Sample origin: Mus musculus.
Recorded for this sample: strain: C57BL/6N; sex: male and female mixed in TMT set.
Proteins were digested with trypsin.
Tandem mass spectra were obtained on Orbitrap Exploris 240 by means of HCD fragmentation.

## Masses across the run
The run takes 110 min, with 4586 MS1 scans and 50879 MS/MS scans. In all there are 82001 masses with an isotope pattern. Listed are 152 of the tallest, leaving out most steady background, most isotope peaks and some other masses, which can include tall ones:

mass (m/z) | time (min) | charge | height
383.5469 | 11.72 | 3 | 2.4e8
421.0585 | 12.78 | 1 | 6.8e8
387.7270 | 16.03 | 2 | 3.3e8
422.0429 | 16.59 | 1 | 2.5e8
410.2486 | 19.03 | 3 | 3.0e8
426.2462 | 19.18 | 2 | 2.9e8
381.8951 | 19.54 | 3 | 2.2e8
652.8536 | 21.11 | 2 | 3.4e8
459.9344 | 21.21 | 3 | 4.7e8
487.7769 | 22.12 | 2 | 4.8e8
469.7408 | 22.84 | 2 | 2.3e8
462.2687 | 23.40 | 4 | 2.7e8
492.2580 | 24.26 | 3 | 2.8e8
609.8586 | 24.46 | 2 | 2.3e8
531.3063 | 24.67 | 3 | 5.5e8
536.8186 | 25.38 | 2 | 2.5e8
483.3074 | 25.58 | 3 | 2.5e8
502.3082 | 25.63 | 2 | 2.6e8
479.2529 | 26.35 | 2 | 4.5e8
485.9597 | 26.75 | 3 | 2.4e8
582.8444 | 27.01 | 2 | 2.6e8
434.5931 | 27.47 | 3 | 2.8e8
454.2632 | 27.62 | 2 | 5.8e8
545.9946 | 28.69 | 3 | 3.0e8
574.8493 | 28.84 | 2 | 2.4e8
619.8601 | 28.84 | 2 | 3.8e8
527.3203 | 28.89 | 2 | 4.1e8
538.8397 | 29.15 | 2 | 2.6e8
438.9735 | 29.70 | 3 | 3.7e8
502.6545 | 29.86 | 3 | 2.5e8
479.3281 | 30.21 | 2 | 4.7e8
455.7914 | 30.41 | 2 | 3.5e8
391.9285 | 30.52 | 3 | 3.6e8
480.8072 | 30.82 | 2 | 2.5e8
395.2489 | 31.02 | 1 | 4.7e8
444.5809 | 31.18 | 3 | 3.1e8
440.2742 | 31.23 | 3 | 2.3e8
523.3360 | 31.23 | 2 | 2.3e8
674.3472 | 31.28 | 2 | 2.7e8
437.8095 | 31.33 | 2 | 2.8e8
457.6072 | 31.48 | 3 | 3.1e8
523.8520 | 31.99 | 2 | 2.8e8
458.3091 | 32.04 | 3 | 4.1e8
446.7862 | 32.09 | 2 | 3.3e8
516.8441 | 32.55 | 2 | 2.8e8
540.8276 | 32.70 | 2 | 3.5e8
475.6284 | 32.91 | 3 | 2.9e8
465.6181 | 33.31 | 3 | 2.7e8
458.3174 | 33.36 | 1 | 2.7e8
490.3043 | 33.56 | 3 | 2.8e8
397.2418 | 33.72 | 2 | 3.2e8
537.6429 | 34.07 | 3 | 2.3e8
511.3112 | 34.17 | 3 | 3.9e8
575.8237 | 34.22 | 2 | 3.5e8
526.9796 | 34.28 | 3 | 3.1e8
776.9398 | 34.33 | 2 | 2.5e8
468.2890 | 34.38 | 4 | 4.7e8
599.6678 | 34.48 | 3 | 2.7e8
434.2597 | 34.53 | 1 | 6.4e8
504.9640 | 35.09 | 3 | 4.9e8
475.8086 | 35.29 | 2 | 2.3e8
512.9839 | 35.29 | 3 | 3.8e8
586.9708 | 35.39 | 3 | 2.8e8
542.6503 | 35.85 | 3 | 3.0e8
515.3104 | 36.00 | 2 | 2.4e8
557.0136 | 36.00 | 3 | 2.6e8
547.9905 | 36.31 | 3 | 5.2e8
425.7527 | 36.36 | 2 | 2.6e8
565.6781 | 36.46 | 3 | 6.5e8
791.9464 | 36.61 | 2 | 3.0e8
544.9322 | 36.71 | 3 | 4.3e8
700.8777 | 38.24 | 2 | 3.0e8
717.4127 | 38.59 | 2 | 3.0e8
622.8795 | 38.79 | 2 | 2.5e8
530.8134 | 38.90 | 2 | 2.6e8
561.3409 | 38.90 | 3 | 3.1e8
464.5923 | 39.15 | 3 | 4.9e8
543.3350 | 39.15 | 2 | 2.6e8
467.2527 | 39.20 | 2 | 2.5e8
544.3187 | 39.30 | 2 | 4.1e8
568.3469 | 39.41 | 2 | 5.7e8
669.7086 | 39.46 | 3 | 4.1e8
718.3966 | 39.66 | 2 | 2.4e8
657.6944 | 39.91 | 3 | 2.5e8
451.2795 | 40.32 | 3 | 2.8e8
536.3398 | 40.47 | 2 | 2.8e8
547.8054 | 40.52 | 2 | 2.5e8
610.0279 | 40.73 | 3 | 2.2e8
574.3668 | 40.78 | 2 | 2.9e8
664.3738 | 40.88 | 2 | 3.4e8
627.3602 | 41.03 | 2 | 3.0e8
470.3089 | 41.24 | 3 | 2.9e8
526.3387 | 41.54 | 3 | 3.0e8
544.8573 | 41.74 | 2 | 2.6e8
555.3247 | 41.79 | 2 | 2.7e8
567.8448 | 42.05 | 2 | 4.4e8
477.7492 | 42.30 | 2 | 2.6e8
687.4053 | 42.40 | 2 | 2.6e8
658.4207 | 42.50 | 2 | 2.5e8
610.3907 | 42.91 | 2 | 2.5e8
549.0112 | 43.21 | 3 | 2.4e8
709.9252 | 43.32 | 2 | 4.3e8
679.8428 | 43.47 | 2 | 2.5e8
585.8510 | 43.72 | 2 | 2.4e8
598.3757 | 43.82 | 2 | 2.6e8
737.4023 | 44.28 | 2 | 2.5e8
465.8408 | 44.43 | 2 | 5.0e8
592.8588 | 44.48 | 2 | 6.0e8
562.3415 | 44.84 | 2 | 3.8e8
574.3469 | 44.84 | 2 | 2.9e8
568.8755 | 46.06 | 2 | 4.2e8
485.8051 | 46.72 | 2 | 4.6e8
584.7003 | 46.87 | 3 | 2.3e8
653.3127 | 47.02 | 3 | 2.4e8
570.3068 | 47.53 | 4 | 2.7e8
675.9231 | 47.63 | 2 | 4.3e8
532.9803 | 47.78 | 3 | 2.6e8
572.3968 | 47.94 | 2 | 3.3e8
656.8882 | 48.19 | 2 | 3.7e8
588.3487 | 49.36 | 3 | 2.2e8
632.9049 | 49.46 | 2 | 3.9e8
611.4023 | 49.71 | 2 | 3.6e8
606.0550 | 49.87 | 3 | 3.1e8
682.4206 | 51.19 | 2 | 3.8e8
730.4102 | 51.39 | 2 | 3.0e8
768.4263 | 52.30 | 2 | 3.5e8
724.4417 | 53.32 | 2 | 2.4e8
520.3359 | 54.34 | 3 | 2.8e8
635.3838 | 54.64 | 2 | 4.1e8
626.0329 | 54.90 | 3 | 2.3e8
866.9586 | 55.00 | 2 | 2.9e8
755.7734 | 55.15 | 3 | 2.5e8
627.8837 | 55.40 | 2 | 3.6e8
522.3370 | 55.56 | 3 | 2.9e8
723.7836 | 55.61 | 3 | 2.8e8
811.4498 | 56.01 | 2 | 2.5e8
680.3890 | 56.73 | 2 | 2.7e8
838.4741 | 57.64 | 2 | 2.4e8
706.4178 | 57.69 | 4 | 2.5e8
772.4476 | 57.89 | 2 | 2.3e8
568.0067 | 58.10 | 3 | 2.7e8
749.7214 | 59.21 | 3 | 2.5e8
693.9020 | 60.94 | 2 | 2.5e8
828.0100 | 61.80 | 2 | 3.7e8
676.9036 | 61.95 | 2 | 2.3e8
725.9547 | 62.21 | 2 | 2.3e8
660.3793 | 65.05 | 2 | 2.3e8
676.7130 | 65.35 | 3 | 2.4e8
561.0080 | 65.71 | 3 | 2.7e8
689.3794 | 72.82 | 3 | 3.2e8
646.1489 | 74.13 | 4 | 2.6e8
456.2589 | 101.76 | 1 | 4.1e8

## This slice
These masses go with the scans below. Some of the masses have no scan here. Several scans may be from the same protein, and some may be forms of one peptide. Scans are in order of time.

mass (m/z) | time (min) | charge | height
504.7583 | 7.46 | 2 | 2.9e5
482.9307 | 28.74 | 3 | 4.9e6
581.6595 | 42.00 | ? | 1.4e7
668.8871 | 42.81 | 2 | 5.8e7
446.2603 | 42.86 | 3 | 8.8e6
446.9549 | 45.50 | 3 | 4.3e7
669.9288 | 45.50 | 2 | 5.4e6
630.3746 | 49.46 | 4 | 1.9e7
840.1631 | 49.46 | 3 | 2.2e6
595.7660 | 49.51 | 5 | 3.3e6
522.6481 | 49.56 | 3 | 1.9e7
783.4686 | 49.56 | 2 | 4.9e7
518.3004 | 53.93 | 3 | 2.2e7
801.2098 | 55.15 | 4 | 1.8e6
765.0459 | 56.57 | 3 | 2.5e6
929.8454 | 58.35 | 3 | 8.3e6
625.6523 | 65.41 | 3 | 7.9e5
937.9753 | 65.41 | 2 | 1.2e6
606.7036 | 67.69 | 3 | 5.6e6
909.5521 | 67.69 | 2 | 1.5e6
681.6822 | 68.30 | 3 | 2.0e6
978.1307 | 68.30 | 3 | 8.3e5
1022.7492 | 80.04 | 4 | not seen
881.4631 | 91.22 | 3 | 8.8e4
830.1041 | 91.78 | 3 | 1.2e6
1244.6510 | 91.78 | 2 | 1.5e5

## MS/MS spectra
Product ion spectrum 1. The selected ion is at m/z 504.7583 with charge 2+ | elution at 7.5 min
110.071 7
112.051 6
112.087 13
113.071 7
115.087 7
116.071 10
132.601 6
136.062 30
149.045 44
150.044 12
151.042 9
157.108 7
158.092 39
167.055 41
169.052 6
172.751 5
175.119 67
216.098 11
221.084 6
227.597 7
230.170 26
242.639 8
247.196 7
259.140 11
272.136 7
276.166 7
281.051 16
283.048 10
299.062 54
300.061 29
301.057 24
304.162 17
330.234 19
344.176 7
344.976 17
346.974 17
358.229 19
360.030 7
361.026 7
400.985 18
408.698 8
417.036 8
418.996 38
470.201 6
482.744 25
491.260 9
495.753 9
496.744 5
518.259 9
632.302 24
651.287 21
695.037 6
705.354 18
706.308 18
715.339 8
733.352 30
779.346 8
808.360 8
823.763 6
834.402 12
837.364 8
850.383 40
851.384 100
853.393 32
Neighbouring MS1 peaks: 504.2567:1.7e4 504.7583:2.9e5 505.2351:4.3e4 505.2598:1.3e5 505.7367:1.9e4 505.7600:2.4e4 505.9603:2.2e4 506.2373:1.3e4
Fragment assignments: y1 (175.119), y2 (276.166), y5 (491.260), y6 (651.287), b1 (358.229), b2 (518.259), b4 (632.302), b5 (733.352), b6 (834.402), y1-H2O (157.108), y1-NH3 (158.092), y2-NH3 (259.140), b5-H2O (715.339), a1 (330.234), a5 (705.354), p-H2O++ (495.753), int. GGT (216.098), immonium R-NH3 (112.087), whole tag (230.170)
First choice: [TMT6plex]-QC[Carbamidomethyl]GGTTR
Match confidence: 95%

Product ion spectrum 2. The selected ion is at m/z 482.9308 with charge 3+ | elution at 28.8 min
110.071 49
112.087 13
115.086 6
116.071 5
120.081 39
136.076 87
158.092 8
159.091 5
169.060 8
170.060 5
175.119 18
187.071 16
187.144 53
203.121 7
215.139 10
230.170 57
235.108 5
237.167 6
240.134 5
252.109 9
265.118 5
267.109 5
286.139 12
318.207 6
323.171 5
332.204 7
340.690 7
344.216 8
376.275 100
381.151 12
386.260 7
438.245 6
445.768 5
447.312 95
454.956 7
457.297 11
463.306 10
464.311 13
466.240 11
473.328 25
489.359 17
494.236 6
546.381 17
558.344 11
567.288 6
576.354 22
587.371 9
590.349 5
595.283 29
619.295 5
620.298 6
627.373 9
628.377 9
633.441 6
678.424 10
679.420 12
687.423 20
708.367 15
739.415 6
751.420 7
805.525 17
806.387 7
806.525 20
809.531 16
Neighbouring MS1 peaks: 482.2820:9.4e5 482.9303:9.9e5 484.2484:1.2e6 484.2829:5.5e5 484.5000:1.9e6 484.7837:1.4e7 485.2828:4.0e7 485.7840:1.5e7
Fragment assignments: y1 (376.275), y2 (447.312), y3 (576.354), y4 (739.415), b2 (215.139), b4 (466.240), b5 (595.283), b6 (708.367), y3-H2O (558.344), a2 (187.144), a4 (438.245), a5 (567.288), int. NH (252.109), int. HE (267.109), int. NHE (381.151), int. LNHE (494.236), immonium H (110.071), immonium Y (136.076), whole tag (230.170)
First choice: TLNHEIYEAK[TMT6plex]
Match confidence: 99%

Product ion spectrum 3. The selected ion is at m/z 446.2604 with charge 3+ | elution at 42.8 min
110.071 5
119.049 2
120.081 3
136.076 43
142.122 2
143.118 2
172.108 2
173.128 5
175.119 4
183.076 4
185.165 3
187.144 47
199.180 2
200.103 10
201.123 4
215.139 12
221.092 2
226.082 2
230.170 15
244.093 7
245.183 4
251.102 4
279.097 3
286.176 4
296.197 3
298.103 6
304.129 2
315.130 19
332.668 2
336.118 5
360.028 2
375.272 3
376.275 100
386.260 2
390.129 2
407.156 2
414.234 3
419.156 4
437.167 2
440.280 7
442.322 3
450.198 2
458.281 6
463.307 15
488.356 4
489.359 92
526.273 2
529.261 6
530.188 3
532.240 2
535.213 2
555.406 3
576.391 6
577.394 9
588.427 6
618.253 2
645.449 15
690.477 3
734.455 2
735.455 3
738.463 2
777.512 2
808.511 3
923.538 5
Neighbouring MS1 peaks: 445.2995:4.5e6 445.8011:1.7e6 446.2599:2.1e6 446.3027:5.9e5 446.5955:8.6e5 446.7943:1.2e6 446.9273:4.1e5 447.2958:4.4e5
Fragment assignments: y1 (376.275), y2 (489.359), y2++ (245.183), y3 (588.427), y4 (645.449), y5 (808.511), y6 (923.538), b2 (215.139), b3 (286.176), b4 (414.234), b5 (529.261), a2 (187.144), int. AQ-CO (172.108), int. AQ (200.103), int. YG (221.092), int. QD (244.093), int. DY-CO (251.102), int. DY (279.097), int. AQD (315.130), int. DYG (336.118), int. QDY (407.156), immonium Y (136.076), whole tag (230.170)
First choice: TIAQDYGVLK[TMT6plex]
Match confidence: 99%

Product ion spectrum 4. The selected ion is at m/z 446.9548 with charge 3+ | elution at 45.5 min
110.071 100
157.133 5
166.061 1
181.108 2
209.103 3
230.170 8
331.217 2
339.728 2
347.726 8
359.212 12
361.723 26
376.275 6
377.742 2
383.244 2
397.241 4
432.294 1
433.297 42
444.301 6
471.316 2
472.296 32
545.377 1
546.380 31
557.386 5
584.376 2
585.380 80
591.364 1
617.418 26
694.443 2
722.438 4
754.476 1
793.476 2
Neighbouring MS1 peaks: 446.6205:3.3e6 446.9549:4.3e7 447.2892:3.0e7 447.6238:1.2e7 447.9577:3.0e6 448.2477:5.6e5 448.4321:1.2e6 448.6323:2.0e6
Fragment assignments: y1 (376.275), y2 (433.297), y3 (546.380), y4 (617.418), y5 (754.476), y5++ (377.742), b1 (359.212), b2 (472.296), b3 (585.380), b4 (722.438), b4++ (361.723), b5 (793.476), b5++ (397.241), a1 (331.217), a2 (444.301), a3 (557.386), a4 (694.443), int. HA-CO (181.108), int. HA (209.103), immonium H (110.071), whole tag (230.170)
First choice: [TMT6plex]-EILHAIGK[TMT6plex]
Match confidence: 99%

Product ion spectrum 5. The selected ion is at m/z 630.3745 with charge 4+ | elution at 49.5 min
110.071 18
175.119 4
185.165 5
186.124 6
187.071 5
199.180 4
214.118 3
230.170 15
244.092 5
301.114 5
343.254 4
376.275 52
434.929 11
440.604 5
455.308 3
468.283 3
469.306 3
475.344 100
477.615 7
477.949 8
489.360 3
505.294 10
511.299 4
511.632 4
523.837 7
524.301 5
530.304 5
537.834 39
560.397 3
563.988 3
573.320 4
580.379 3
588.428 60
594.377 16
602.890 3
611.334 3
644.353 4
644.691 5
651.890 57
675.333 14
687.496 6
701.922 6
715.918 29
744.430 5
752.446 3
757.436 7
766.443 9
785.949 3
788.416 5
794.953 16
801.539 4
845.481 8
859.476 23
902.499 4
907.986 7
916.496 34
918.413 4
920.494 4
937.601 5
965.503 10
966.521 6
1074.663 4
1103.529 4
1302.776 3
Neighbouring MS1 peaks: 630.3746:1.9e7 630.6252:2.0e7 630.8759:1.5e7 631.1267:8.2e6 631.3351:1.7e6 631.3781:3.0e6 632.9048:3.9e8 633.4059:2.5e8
Fragment assignments: y1 (376.275), y2 (475.344), y3 (588.428), y4 (687.496), y5 (801.539), b1 (343.254), b6 (937.601), b6++ (469.306), b7 (1074.663), b7++ (537.834), b8++ (594.377), b9 (1302.776), b9++ (651.890), b9+++ (434.929), b10++ (715.918), b10+++ (477.615), b11++ (766.443), b11+++ (511.299), b12++ (794.953), b12+++ (530.304), b13++ (859.476), b13+++ (573.320), b14++ (916.496), b14+++ (611.334), b15+++ (644.353), b11-H2O++ (757.436), b12-H2O++ (785.949), b14-NH3++ (907.986), int. NV-CO (186.124), int. GE (187.071), int. NV (214.118), int. DQ (244.092), int. GEN (301.114), immonium H (110.071), whole tag (230.170), b10+++ 13C (477.949), b11+++ 13C (511.632), b15+++ 13C (644.691)
First choice: [TMT6plex]-LERPVIHIDQTGENVIVK[TMT6plex]
Match confidence: 99%

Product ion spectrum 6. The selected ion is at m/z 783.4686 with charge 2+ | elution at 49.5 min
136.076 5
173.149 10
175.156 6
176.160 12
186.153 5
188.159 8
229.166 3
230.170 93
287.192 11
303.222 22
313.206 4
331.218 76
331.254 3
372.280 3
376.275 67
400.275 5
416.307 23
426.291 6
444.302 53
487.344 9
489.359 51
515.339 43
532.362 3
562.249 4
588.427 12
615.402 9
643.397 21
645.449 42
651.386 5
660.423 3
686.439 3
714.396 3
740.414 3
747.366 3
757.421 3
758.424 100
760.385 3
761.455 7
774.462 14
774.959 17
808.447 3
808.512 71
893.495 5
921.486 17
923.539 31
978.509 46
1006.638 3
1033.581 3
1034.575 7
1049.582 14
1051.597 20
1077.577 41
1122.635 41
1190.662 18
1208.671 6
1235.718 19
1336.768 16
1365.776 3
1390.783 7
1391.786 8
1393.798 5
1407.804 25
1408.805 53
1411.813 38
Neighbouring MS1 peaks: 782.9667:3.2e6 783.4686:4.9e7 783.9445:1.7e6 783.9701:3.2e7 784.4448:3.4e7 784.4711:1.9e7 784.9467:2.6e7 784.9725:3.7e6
Relative to scan 3, this peptide measures about 229.16 Da heavier. The peaks in common include that scan's y1, y2, y3, y4, y5 and y6. Shifted by that mass: scan 3's b2 to 444.302, b3 to 515.339, b4 to 643.397, b5 to 758.424.
Fragment assignments: y1 (376.275), y2 (489.359), y3 (588.427), y4 (645.449), y5 (808.512), y6 (923.539), y7 (1051.597), y8 (1122.635), y9 (1235.718), b1 (331.218), b2 (444.302), b3 (515.339), b4 (643.397), b5 (758.424), b6 (921.486), b7 (978.509), b8 (1077.577), b9 (1190.662), y7-H2O (1033.581), y7-NH3 (1034.575), b2-H2O (426.291), b5-H2O (740.414), a1 (303.222), a2 (416.307), a3 (487.344), a4 (615.402), a6 (893.495), a8 (1049.582), p-H2O++ (774.462), p-NH3++ (774.959), immonium Y (136.076), whole tag (230.170)
First choice: [TMT6plex]-TIAQDYGVLK[TMT6plex]
Match confidence: 99%

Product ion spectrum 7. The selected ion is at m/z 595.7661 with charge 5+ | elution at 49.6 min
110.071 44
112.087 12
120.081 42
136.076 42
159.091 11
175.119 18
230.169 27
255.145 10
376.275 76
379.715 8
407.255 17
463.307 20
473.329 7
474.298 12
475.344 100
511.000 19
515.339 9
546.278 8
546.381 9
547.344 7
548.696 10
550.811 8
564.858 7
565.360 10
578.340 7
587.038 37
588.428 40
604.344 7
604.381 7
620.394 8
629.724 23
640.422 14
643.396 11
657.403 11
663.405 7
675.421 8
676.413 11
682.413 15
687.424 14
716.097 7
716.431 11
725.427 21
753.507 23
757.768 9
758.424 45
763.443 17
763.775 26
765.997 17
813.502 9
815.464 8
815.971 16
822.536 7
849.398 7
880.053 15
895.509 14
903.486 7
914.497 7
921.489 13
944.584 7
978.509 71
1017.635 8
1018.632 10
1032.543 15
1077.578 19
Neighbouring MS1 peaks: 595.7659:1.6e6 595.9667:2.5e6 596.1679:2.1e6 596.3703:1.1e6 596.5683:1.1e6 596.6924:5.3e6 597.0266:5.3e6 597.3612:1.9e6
Against scan 5, the neutral mass is about 456.33 Da heavier. Recurring here: scan 5's y1, y2 and y3. Moved by the same mass, divided by the ion's charge: that scan's b7++ to 765.997 (b9++ here), b8++ to 822.536 (b10++ here), b9++ to 880.053 (b11++ here), b9+++ to 587.038 (b11+++ here), b10+++ to 629.724 (b12+++ here).
Fragment assignments: y1 (376.275), y2 (475.344), y3 (588.428), y18+++ (763.775), b9++ (765.997), b9+++ (511.000), b10++ (822.536), b10+++ (548.696), b11++ (880.053), b11+++ (587.038), b12+++ (629.724), b13+++ (663.405), b14+++ (682.413), b15+++ (725.427), b16+++ (763.443), immonium H (110.071), immonium R-NH3 (112.087), whole tag (230.169)
First choice: [TMT6plex]-VK[TMT6plex]LERPVIHIDQTGENVIVK[TMT6plex]
Match confidence: 99%

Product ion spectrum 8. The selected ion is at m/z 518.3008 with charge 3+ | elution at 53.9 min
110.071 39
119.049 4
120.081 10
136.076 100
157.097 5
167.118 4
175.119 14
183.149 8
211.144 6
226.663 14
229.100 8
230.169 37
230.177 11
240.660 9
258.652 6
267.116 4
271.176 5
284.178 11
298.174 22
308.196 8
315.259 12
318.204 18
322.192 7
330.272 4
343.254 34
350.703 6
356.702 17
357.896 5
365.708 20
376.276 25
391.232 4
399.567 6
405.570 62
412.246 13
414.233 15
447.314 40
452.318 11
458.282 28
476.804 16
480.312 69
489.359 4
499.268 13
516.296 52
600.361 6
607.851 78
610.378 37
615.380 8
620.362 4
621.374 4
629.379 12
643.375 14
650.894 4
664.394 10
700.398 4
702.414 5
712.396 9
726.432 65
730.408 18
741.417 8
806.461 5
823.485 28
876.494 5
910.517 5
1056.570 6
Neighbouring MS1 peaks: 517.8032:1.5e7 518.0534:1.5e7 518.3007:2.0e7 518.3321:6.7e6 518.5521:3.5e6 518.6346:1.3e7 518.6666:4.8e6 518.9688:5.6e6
Fragment assignments: y1 (175.119), y4 (516.296), y4++ (258.652), y5 (629.379), y6 (726.432), y7 (823.485), y7++ (412.246), y8 (910.517), b1 (343.254), b2 (480.312), b2++ (240.660), b3 (643.375), b3++ (322.192), b4 (730.408), b4++ (365.708), b5++ (414.233), y2-NH3 (271.176), y4-NH3 (499.268), y7-NH3 (806.461), b4-H2O (712.396), b4-H2O++ (356.702), a1 (315.259), a2 (452.318), a3 (615.380), a4 (702.414), int. PL-CO (183.149), int. PL (211.144), int. PM (229.100), int. PPL (308.196), immonium H (110.071), immonium Y (136.076), whole tag (230.169)
First choice: [TMT6plex]-IHYSPPLPMLR
Match confidence: 99%

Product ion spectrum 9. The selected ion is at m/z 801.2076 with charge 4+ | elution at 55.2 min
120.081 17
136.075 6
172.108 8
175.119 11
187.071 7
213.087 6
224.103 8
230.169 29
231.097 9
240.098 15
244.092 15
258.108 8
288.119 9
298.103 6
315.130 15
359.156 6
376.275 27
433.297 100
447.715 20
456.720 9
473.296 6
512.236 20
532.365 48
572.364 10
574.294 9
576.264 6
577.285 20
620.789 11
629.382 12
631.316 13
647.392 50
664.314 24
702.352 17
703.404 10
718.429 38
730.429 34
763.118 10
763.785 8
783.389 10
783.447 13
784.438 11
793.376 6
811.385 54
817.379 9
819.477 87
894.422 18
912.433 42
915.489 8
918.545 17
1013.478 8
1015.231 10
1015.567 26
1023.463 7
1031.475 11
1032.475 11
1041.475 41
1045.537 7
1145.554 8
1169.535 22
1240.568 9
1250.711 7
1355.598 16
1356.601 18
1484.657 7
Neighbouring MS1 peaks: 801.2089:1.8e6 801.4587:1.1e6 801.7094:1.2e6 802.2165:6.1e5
Fragment assignments: y1 (376.275), y2 (433.297), y14+++ (763.118), b3 (473.296), b4 (572.364), b5 (703.404), b7 (915.489), immonium F (120.081), immonium Y (136.075), whole tag (230.169)
First choice: [TMT6plex]-ATAVMPDGQFK[TMT6plex]DISLSEYK[TMT6plex]GK[TMT6plex]
Match confidence: 90%
Likely also present: [TMT6plex]-MTDSFTEQADQVTADVGK[TMT6plex] (3+), giving y3 (532.365), b3 (577.285), y4 (647.392), y5 (718.429), b5 (811.385), y6 (819.477), b6 (912.433), y7 (918.545), b7 (1041.475), b8 (1169.535), b10 (1355.598)

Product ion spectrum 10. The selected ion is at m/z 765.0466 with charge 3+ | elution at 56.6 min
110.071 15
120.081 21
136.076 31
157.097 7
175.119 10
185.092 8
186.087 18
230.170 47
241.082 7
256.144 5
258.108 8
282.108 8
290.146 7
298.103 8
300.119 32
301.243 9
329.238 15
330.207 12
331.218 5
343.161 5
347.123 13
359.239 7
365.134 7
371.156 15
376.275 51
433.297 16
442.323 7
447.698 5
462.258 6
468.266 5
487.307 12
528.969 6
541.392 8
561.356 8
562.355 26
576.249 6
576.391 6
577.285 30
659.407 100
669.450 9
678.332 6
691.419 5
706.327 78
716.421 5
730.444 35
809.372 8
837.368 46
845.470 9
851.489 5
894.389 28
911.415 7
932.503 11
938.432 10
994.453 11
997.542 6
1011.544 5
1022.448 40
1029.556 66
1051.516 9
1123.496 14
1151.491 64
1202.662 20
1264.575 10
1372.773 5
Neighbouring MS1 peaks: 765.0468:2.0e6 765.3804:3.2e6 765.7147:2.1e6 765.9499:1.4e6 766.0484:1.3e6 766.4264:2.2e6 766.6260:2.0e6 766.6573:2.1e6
Fragment assignments: y1 (376.275), y2 (562.355), y3 (659.407), y3++ (330.207), y4 (730.444), y5 (845.470), y6 (932.503), y7 (1029.556), b1 (331.218), b2 (462.258), b3 (577.285), b4 (706.327), b5 (837.368), b6 (894.389), b7 (1022.448), b8 (1151.491), b9 (1264.575), y7-H2O (1011.544), a4 (678.332), a5 (809.372), a7 (994.453), a8 (1123.496), int. PS-CO (157.097), int. PS (185.092), int. GQ (186.087), int. QE (258.108), int. PSD-H2O (282.108), int. PSD (300.119), int. PSDA (371.156), whole tag (230.170)
First choice: [TMT6plex]-TMDEMGQEIPSDAPWK[TMT6plex]
Match confidence: 99%

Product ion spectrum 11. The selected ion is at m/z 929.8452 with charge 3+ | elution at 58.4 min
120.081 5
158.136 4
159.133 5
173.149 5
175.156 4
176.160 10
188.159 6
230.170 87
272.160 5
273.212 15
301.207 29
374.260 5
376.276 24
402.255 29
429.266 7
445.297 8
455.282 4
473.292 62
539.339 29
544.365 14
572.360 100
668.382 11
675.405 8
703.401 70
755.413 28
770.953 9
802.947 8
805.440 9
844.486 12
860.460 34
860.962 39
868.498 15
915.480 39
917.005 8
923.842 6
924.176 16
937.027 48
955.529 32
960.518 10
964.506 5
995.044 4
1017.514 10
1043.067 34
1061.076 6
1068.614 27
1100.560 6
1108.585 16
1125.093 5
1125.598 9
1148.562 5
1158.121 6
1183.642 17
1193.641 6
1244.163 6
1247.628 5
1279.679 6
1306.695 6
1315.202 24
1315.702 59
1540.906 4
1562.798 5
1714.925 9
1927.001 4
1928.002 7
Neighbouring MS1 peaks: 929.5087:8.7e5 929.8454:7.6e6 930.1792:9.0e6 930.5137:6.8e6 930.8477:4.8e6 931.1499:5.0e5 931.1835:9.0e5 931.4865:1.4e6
Against scan 9, this peptide measures about 414.29 Da lighter. The peaks in common include that scan's b3, b4, b5, b7 and y1.
Fragment assignments: y1 (376.276), y2 (539.339), y3 (668.382), y4 (755.413), y5 (868.498), y6 (955.529), y7 (1068.614), y8 (1183.642), y9 (1540.906), y9++ (770.953), y10++ (844.486), y12++ (937.027), y14++ (1043.067), y15++ (1108.585), y16++ (1158.121), y17++ (1193.641), y18++ (1244.163), b1 (301.207), b2 (402.255), b3 (473.292), b4 (572.360), b5 (703.401), b7 (915.480), b9 (1100.560), b10 (1247.628), b11++ (802.947), b12++ (860.460), b13++ (917.005), b14++ (960.518), b17++ (1125.093), b3-H2O (455.282), a1 (273.212), a2 (374.260), a3 (445.297), a4 (544.365), a5 (675.405), p-H2O+++ (923.842), p-NH3+++ (924.176), int. TAV (272.160), immonium F (120.081), whole tag (230.170), b12++ 13C (860.962), b17++ 13C (1125.598)
First choice: [TMT6plex]-ATAVMPDGQFK[TMT6plex]DISLSEYK[TMT6plex]
Match confidence: 99%

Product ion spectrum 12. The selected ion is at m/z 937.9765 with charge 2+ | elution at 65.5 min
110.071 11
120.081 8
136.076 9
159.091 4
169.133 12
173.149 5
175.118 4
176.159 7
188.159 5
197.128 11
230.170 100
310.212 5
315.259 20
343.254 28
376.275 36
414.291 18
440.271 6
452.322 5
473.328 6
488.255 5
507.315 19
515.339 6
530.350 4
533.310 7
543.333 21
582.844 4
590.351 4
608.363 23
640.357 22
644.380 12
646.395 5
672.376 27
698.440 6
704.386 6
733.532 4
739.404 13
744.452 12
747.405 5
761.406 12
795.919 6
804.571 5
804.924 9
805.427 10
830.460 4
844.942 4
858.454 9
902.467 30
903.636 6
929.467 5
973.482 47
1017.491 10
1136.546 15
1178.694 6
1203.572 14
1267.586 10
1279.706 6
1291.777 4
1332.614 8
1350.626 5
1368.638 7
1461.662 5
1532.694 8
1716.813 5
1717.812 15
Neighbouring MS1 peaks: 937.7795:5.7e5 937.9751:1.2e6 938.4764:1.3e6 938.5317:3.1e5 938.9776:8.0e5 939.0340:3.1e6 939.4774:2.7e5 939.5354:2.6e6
Fragment assignments: y1 (376.275), y2 (507.315), y3 (608.363), y4 (739.404), y5 (902.467), y6 (1017.491), y7 (1203.572), y8 (1332.614), y9 (1461.662), y10 (1532.694), b1 (343.254), b2 (414.291), b3 (543.333), b4 (672.376), b5 (858.454), b6 (973.482), b7 (1136.546), b8 (1267.586), b9 (1368.638), y3-H2O (590.351), b9-H2O (1350.626), a1 (315.259), a3 (515.339), a4 (644.380), a5 (830.460), p-NH3++ (929.467), immonium Y (136.076), immonium W (159.091), whole tag (230.170)
First choice: [TMT6plex]-LAEEWDYMTMK[TMT6plex]
Match confidence: 99%

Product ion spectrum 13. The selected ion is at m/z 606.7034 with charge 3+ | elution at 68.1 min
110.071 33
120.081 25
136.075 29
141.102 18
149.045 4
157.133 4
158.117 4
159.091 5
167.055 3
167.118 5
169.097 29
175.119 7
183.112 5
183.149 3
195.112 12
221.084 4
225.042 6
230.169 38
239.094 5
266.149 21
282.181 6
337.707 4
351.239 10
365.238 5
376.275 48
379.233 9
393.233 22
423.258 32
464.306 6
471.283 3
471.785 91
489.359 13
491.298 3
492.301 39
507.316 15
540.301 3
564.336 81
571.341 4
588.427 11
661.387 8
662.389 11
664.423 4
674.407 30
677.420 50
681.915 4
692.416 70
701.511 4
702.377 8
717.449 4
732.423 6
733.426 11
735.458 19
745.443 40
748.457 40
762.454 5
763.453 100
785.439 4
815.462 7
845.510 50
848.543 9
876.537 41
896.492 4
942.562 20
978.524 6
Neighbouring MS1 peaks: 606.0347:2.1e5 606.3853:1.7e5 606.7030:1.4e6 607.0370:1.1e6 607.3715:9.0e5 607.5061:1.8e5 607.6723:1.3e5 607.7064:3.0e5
Fragment assignments: y1 (376.275), y2 (507.316), y3 (564.336), y4 (677.420), y5 (748.457), y6 (845.510), y6++ (423.258), y7 (942.562), y7++ (471.785), b1 (393.233), b2 (492.301), b4 (692.416), b5 (763.453), b6 (876.537), b4-H2O (674.407), b5-H2O (745.443), a1 (365.238), a2 (464.306), a4 (664.423), a5 (735.458), a6 (848.543), int. PA-CO (141.102), int. PP-CO (167.118), int. PA (169.097), int. PP (195.112), int. PPA (266.149), int. AIP (282.181), int. AIPP (379.233), immonium Y (136.075), whole tag (230.169)
First choice: [TMT6plex]-YVISAIPPALGMK[TMT6plex]
Match confidence: 99%

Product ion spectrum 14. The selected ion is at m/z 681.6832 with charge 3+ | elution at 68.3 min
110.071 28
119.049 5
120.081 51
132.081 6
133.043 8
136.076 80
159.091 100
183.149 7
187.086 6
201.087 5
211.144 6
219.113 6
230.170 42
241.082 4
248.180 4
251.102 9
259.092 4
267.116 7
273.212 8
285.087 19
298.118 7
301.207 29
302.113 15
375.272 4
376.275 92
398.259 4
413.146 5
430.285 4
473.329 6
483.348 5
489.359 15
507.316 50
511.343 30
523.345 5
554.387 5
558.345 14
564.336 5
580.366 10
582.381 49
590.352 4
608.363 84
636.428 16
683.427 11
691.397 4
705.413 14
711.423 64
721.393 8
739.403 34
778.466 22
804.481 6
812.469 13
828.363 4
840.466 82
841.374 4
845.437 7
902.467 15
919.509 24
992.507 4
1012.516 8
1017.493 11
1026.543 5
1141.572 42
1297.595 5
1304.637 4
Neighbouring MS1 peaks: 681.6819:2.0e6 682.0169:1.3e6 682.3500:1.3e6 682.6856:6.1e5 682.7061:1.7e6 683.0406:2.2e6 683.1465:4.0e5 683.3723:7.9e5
Relative to scan 12, this peptide measures about 168.09 Da heavier. The peaks in common include scan 12's y1, y2, y3, y4, y5 and y6. Shifted by that mass: that scan's b1 to 511.343 (b3 here), b2 to 582.381 (b4 here), b3 to 711.423 (b5 here), b4 to 840.466 (b6 here), b5 to 1026.543 (b7 here).
Fragment assignments: y1 (376.275), y2 (507.316), y3 (608.363), y4 (739.403), y5 (902.467), y6 (1017.493), b1 (301.207), b2 (398.259), b3 (511.343), b4 (582.381), b5 (711.423), b6 (840.466), b7 (1026.543), b8 (1141.572), b9 (1304.637), y3-H2O (590.352), y4-H2O (721.393), a1 (273.212), a3 (483.348), a4 (554.387), a5 (683.427), a6 (812.469), int. PL-CO (183.149), int. AE (201.087), int. PL (211.144), int. EE-H2O (241.082), int. EE (259.092), int. WD (302.113), immonium Y (136.076), immonium W (159.091), whole tag (230.170)
First choice: [TMT6plex]-APLAEEWDYMTMK[TMT6plex]
Match confidence: 99%
Likely also present: [TMT6plex]-SIQFVDWC[Carbamidomethyl]PTGFK[TMT6plex] (3+), giving b2 (430.285), y2 (523.345), b3 (558.345), y3 (580.366), b4 (705.413), y5 (778.466), b5 (804.481), b6 (919.509)

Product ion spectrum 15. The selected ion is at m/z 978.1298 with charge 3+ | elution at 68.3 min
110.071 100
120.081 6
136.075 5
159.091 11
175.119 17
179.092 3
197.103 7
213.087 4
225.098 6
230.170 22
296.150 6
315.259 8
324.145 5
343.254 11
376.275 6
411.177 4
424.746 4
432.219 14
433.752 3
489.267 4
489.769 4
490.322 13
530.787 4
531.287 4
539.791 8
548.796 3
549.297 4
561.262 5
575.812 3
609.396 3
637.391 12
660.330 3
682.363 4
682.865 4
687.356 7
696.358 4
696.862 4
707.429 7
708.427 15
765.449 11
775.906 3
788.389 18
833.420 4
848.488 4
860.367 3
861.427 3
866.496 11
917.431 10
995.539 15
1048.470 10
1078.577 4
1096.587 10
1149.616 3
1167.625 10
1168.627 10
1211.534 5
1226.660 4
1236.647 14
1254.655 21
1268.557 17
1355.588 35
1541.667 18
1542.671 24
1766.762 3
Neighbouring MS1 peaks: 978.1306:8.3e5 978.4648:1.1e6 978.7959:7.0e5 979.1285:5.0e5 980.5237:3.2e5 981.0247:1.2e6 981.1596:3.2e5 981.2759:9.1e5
Fragment assignments: y1 (175.119), y4 (432.219), y5 (561.262), y6 (660.330), y8 (788.389), y9 (917.431), y10 (1048.470), y11 (1211.534), y12 (1268.557), y13 (1355.588), y14 (1541.667), b1 (343.254), b2 (490.322), b3 (637.391), b4 (708.427), b5 (765.449), b6 (866.496), b7 (995.539), b8 (1096.587), b9 (1167.625), b10 (1254.655), b11++ (696.358), b14++ (861.427), b6-H2O (848.488), b8-H2O (1078.577), b9-H2O (1149.616), b10-H2O (1236.647), b11-H2O++ (687.356), a1 (315.259), a3 (609.396), a10 (1226.660), int. SH-CO (197.103), int. SH (225.098), int. HW-CO (296.150), int. HW (324.145), int. SHW (411.177), immonium H (110.071), immonium F (120.081), immonium Y (136.075), immonium W (159.091), whole tag (230.170), b11++ 13C (696.862), b9 13C (1168.627), y14 13C (1542.671)
First choice: [TMT6plex]-IFFAGTETASHWSGYMEGAVEAGER
Match confidence: 99%

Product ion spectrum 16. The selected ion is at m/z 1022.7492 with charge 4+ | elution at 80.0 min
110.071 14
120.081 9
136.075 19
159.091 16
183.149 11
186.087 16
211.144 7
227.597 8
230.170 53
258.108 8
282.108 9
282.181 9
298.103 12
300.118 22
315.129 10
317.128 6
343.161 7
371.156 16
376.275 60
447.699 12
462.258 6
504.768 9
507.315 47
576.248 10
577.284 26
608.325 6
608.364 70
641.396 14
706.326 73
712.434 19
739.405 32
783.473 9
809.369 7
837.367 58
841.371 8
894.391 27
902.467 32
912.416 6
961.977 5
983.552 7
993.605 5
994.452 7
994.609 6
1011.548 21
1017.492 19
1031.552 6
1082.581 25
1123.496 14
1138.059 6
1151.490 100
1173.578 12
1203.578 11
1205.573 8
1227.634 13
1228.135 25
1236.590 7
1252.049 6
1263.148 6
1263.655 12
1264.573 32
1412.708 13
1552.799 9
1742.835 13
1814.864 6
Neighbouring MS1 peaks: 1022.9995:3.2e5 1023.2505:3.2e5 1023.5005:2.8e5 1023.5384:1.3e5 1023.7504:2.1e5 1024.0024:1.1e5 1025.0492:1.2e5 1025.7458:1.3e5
Relative to scan 10, this peptide measures about 1794.85 Da heavier. Recurring here: scan 10's b2, b3, b4, b5, b6, b8, b9 and y1. Moved by the same mass, divided by the ion's charge: scan 10's y3++ to 1227.634 (y16++ here).
Fragment assignments: y1 (376.275), y2 (507.315), y3 (608.364), y4 (739.405), y5 (902.467), y6 (1017.492), y7 (1203.578), y12 (1742.835), y16++ (1227.634), y17++ (1263.148), y20++ (1412.708), b2 (462.258), b3 (577.284), b4 (706.326), b5 (837.367), b6 (894.391), b8 (1151.490), b9 (1264.573), b16++ (1138.059), b17++ (1173.578), a5 (809.369), a8 (1123.496), int. IP-CO (183.149), int. GQ (186.087), int. IP (211.144), int. QE (258.108), int. PSD-H2O (282.108), int. APL (282.181), int. PSD (300.118), int. GQE (315.129), int. MGQ (317.128), int. PSDA (371.156), int. PWK[TMT6plex] (641.396), int. APWK[TMT6plex] (712.434), immonium Y (136.075), immonium W (159.091), whole tag (230.170), y16++ 13C (1228.135), y17++ 13C (1263.655)
First choice: [TMT6plex]-TMDEMGQEIPSDAPWK[TMT6plex]APLAEEWDYMTMK[TMT6plex]
Match confidence: 99%

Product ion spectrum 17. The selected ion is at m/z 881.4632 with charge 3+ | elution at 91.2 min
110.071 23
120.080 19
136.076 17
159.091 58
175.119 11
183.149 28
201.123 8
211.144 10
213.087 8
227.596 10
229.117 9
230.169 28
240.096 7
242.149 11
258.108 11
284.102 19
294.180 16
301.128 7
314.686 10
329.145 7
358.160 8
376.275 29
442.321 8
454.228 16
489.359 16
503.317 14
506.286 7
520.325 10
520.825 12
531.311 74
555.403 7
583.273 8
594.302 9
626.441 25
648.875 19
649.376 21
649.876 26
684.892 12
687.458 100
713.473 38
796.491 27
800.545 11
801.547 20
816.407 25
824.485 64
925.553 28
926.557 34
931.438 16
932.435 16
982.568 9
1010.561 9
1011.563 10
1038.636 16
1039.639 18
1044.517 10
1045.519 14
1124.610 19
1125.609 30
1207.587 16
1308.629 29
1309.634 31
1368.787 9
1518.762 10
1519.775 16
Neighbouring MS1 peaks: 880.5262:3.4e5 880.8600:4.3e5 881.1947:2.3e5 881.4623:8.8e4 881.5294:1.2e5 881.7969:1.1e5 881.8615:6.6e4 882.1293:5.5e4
Fragment assignments: y1 (175.119), y6 (816.407), y7 (931.438), y8 (1044.517), y9 (1207.587), y10 (1308.629), y12 (1518.762), b3 (531.311), b6 (824.485), b7 (1010.561), b8 (1124.610), a3 (503.317), a6 (796.491), a7 (982.568), int. PPV (294.180), int. PPVWN (594.302), immonium F (120.080), immonium Y (136.076), immonium W (159.091), whole tag (230.169), y7 13C (932.435), b7 13C (1011.563), y10 13C (1309.634), y12 13C (1519.775)
First choice: [TMT6plex]-GPFPPVWNPITYLDNNNLWR
Match confidence: 99%

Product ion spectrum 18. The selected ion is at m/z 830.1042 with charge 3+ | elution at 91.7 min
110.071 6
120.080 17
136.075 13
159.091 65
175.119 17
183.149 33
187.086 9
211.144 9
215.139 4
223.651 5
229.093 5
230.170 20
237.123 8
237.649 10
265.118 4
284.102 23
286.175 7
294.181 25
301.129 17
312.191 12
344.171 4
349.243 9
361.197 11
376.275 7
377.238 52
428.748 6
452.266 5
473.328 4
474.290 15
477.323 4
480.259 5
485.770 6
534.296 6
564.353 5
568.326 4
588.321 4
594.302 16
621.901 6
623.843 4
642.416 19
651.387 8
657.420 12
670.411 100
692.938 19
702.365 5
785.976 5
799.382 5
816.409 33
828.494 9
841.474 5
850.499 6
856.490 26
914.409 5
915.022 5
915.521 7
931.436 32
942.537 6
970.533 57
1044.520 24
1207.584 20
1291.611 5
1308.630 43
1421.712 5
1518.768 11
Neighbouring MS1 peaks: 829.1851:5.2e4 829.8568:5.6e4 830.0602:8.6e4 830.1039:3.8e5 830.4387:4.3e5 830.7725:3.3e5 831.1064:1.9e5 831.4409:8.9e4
Relative to scan 17, this peptide measures about 154.08 Da lighter. The peaks in common include that scan's y1, y6, y7, y8, y9, y10 and y12. Moved by the same mass: scan 17's b3 to 377.238 (b1 here), b6 to 670.411 (b4 here), b7 to 856.490 (b5 here), b8 to 970.533 (b6 here).
Fragment assignments: y1 (175.119), y2 (361.197), y4 (588.321), y5 (702.365), y6 (816.409), y7 (931.436), y8 (1044.520), y9 (1207.584), y10 (1308.630), y11 (1421.712), y12 (1518.768), b1 (377.238), b2 (474.290), b4 (670.411), b5 (856.490), b6 (970.533), y2-NH3 (344.171), y6-NH3 (799.382), y7-NH3 (914.409), y10-NH3 (1291.611), a1 (349.243), a4 (642.416), a5 (828.494), a6 (942.537), int. PI-CO (183.149), int. PI (211.144), int. IT (215.139), int. NN (229.093), int. TY-CO (237.123), int. TY (265.118), int. PPV (294.181), int. WN (301.129), int. PIT (312.191), int. PPVW (480.259), int. PPVWN (594.302), immonium F (120.080), immonium Y (136.075), immonium W (159.091), whole tag (230.170)
First choice: [TMT6plex]-FPPVWNPITYLDNNNLWR
Match confidence: 99%

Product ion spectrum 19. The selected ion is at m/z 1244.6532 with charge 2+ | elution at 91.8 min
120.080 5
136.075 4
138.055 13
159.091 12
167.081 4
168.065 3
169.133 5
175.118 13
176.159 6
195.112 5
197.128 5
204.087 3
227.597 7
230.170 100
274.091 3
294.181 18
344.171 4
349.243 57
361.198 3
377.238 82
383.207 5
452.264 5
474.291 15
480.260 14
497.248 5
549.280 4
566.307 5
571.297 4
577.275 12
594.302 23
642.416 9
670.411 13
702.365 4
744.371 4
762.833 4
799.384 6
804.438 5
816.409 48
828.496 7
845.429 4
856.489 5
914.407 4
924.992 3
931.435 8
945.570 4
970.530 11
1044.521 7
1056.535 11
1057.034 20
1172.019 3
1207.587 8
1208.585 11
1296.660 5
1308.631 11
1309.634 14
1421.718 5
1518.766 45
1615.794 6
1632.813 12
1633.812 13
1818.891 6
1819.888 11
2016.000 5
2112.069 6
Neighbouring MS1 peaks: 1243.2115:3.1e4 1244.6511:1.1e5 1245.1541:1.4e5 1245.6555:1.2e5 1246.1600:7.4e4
The same neutral mass as scan 18, in a different charge state and at about the same time. Recurring here: scan 18's y5, y6, y7, y8, y9, y10, y11 and y12.
Fragment assignments: y1 (175.118), y2 (361.198), y5 (702.365), y6 (816.409), y7 (931.435), y8 (1044.521), y9 (1207.587), y10 (1308.631), y11 (1421.718), y12 (1518.766), y13 (1632.813), y14 (1818.891), y17 (2112.069), y17++ (1056.535), b1 (377.238), b2 (474.291), b4 (670.411), b5 (856.489), b6 (970.530), y2-NH3 (344.171), y4-NH3 (571.297), y6-NH3 (799.384), y7-NH3 (914.407), y13-NH3 (1615.794), a1 (349.243), a4 (642.416), a5 (828.496), int. PV-CO (169.133), int. PP (195.112), int. PV (197.128), int. PPV (294.181), int. PVW (383.207), int. PPVW (480.260), int. PVWN (497.248), int. PPVWN (594.302), immonium F (120.080), immonium Y (136.075), immonium W (159.091), whole tag (230.170), y17++ 13C (1057.034), y9 13C (1208.585), y10 13C (1309.634), y13 13C (1633.812), y14 13C (1819.888)
First choice: [TMT6plex]-FPPVWNPITYLDNNNLWR
Match confidence: 99%

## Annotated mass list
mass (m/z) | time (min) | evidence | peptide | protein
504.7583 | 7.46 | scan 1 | [TMT6plex]-QC[Carbamidomethyl]GGTTR | Maob
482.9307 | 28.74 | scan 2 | TLNHEIYEAK[TMT6plex] | Maob
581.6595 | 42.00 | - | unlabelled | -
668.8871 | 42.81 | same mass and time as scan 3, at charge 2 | TIAQDYGVLK[TMT6plex] | Prdx1
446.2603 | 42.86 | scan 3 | TIAQDYGVLK[TMT6plex] | Prdx1
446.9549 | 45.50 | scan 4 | [TMT6plex]-EILHAIGK[TMT6plex] | Maob
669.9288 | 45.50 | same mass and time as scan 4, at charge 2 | [TMT6plex]-EILHAIGK[TMT6plex] | Maob
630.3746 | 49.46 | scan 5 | [TMT6plex]-LERPVIHIDQTGENVIVK[TMT6plex] | Maob
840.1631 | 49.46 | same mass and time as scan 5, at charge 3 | [TMT6plex]-LERPVIHIDQTGENVIVK[TMT6plex] | Maob
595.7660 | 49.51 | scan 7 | [TMT6plex]-VK[TMT6plex]LERPVIHIDQTGENVIVK[TMT6plex] | Maob
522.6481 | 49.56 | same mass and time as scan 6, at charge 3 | [TMT6plex]-TIAQDYGVLK[TMT6plex] | Prdx1
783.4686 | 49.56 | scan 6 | [TMT6plex]-TIAQDYGVLK[TMT6plex] | Prdx1
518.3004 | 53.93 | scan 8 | [TMT6plex]-IHYSPPLPMLR | Maob
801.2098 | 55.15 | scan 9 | [TMT6plex]-ATAVMPDGQFK[TMT6plex]DISLSEYK[TMT6plex]GK[TMT6plex] | Prdx1
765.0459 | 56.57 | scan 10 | [TMT6plex]-TMDEMGQEIPSDAPWK[TMT6plex] | Maob
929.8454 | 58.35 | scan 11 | [TMT6plex]-ATAVMPDGQFK[TMT6plex]DISLSEYK[TMT6plex] | Prdx1
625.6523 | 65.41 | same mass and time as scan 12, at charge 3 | [TMT6plex]-LAEEWDYMTMK[TMT6plex] | Maob
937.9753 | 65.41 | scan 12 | [TMT6plex]-LAEEWDYMTMK[TMT6plex] | Maob
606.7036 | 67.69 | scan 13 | [TMT6plex]-YVISAIPPALGMK[TMT6plex] | Maob
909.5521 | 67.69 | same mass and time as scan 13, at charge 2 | [TMT6plex]-YVISAIPPALGMK[TMT6plex] | Maob
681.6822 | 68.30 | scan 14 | [TMT6plex]-APLAEEWDYMTMK[TMT6plex] | Maob
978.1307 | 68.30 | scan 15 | [TMT6plex]-IFFAGTETASHWSGYMEGAVEAGER | Maob
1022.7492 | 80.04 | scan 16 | [TMT6plex]-TMDEMGQEIPSDAPWK[TMT6plex]APLAEEWDYMTMK[TMT6plex] | Maob
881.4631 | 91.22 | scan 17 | [TMT6plex]-GPFPPVWNPITYLDNNNLWR | Maob
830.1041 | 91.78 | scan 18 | [TMT6plex]-FPPVWNPITYLDNNNLWR | Maob
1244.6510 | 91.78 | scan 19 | [TMT6plex]-FPPVWNPITYLDNNNLWR | Maob

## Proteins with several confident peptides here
- Scans 1, 2, 4, 5, 7, 8, 10, 12, 13, 14, 15, 16, 17, 18 and 19: 14 peptides of Amine oxidase [flavin-containing] B (Maob, Q8BW75). These scans cover residues 101-149, 191-197, 229-282, 421-445 and 449-456 of its 520 residues.
- Scans 3, 6, 9 and 11: 3 peptides of Peroxiredoxin-1 (Prdx1, P35700). These scans cover residues 17-37 and 111-120 of its 199 residues.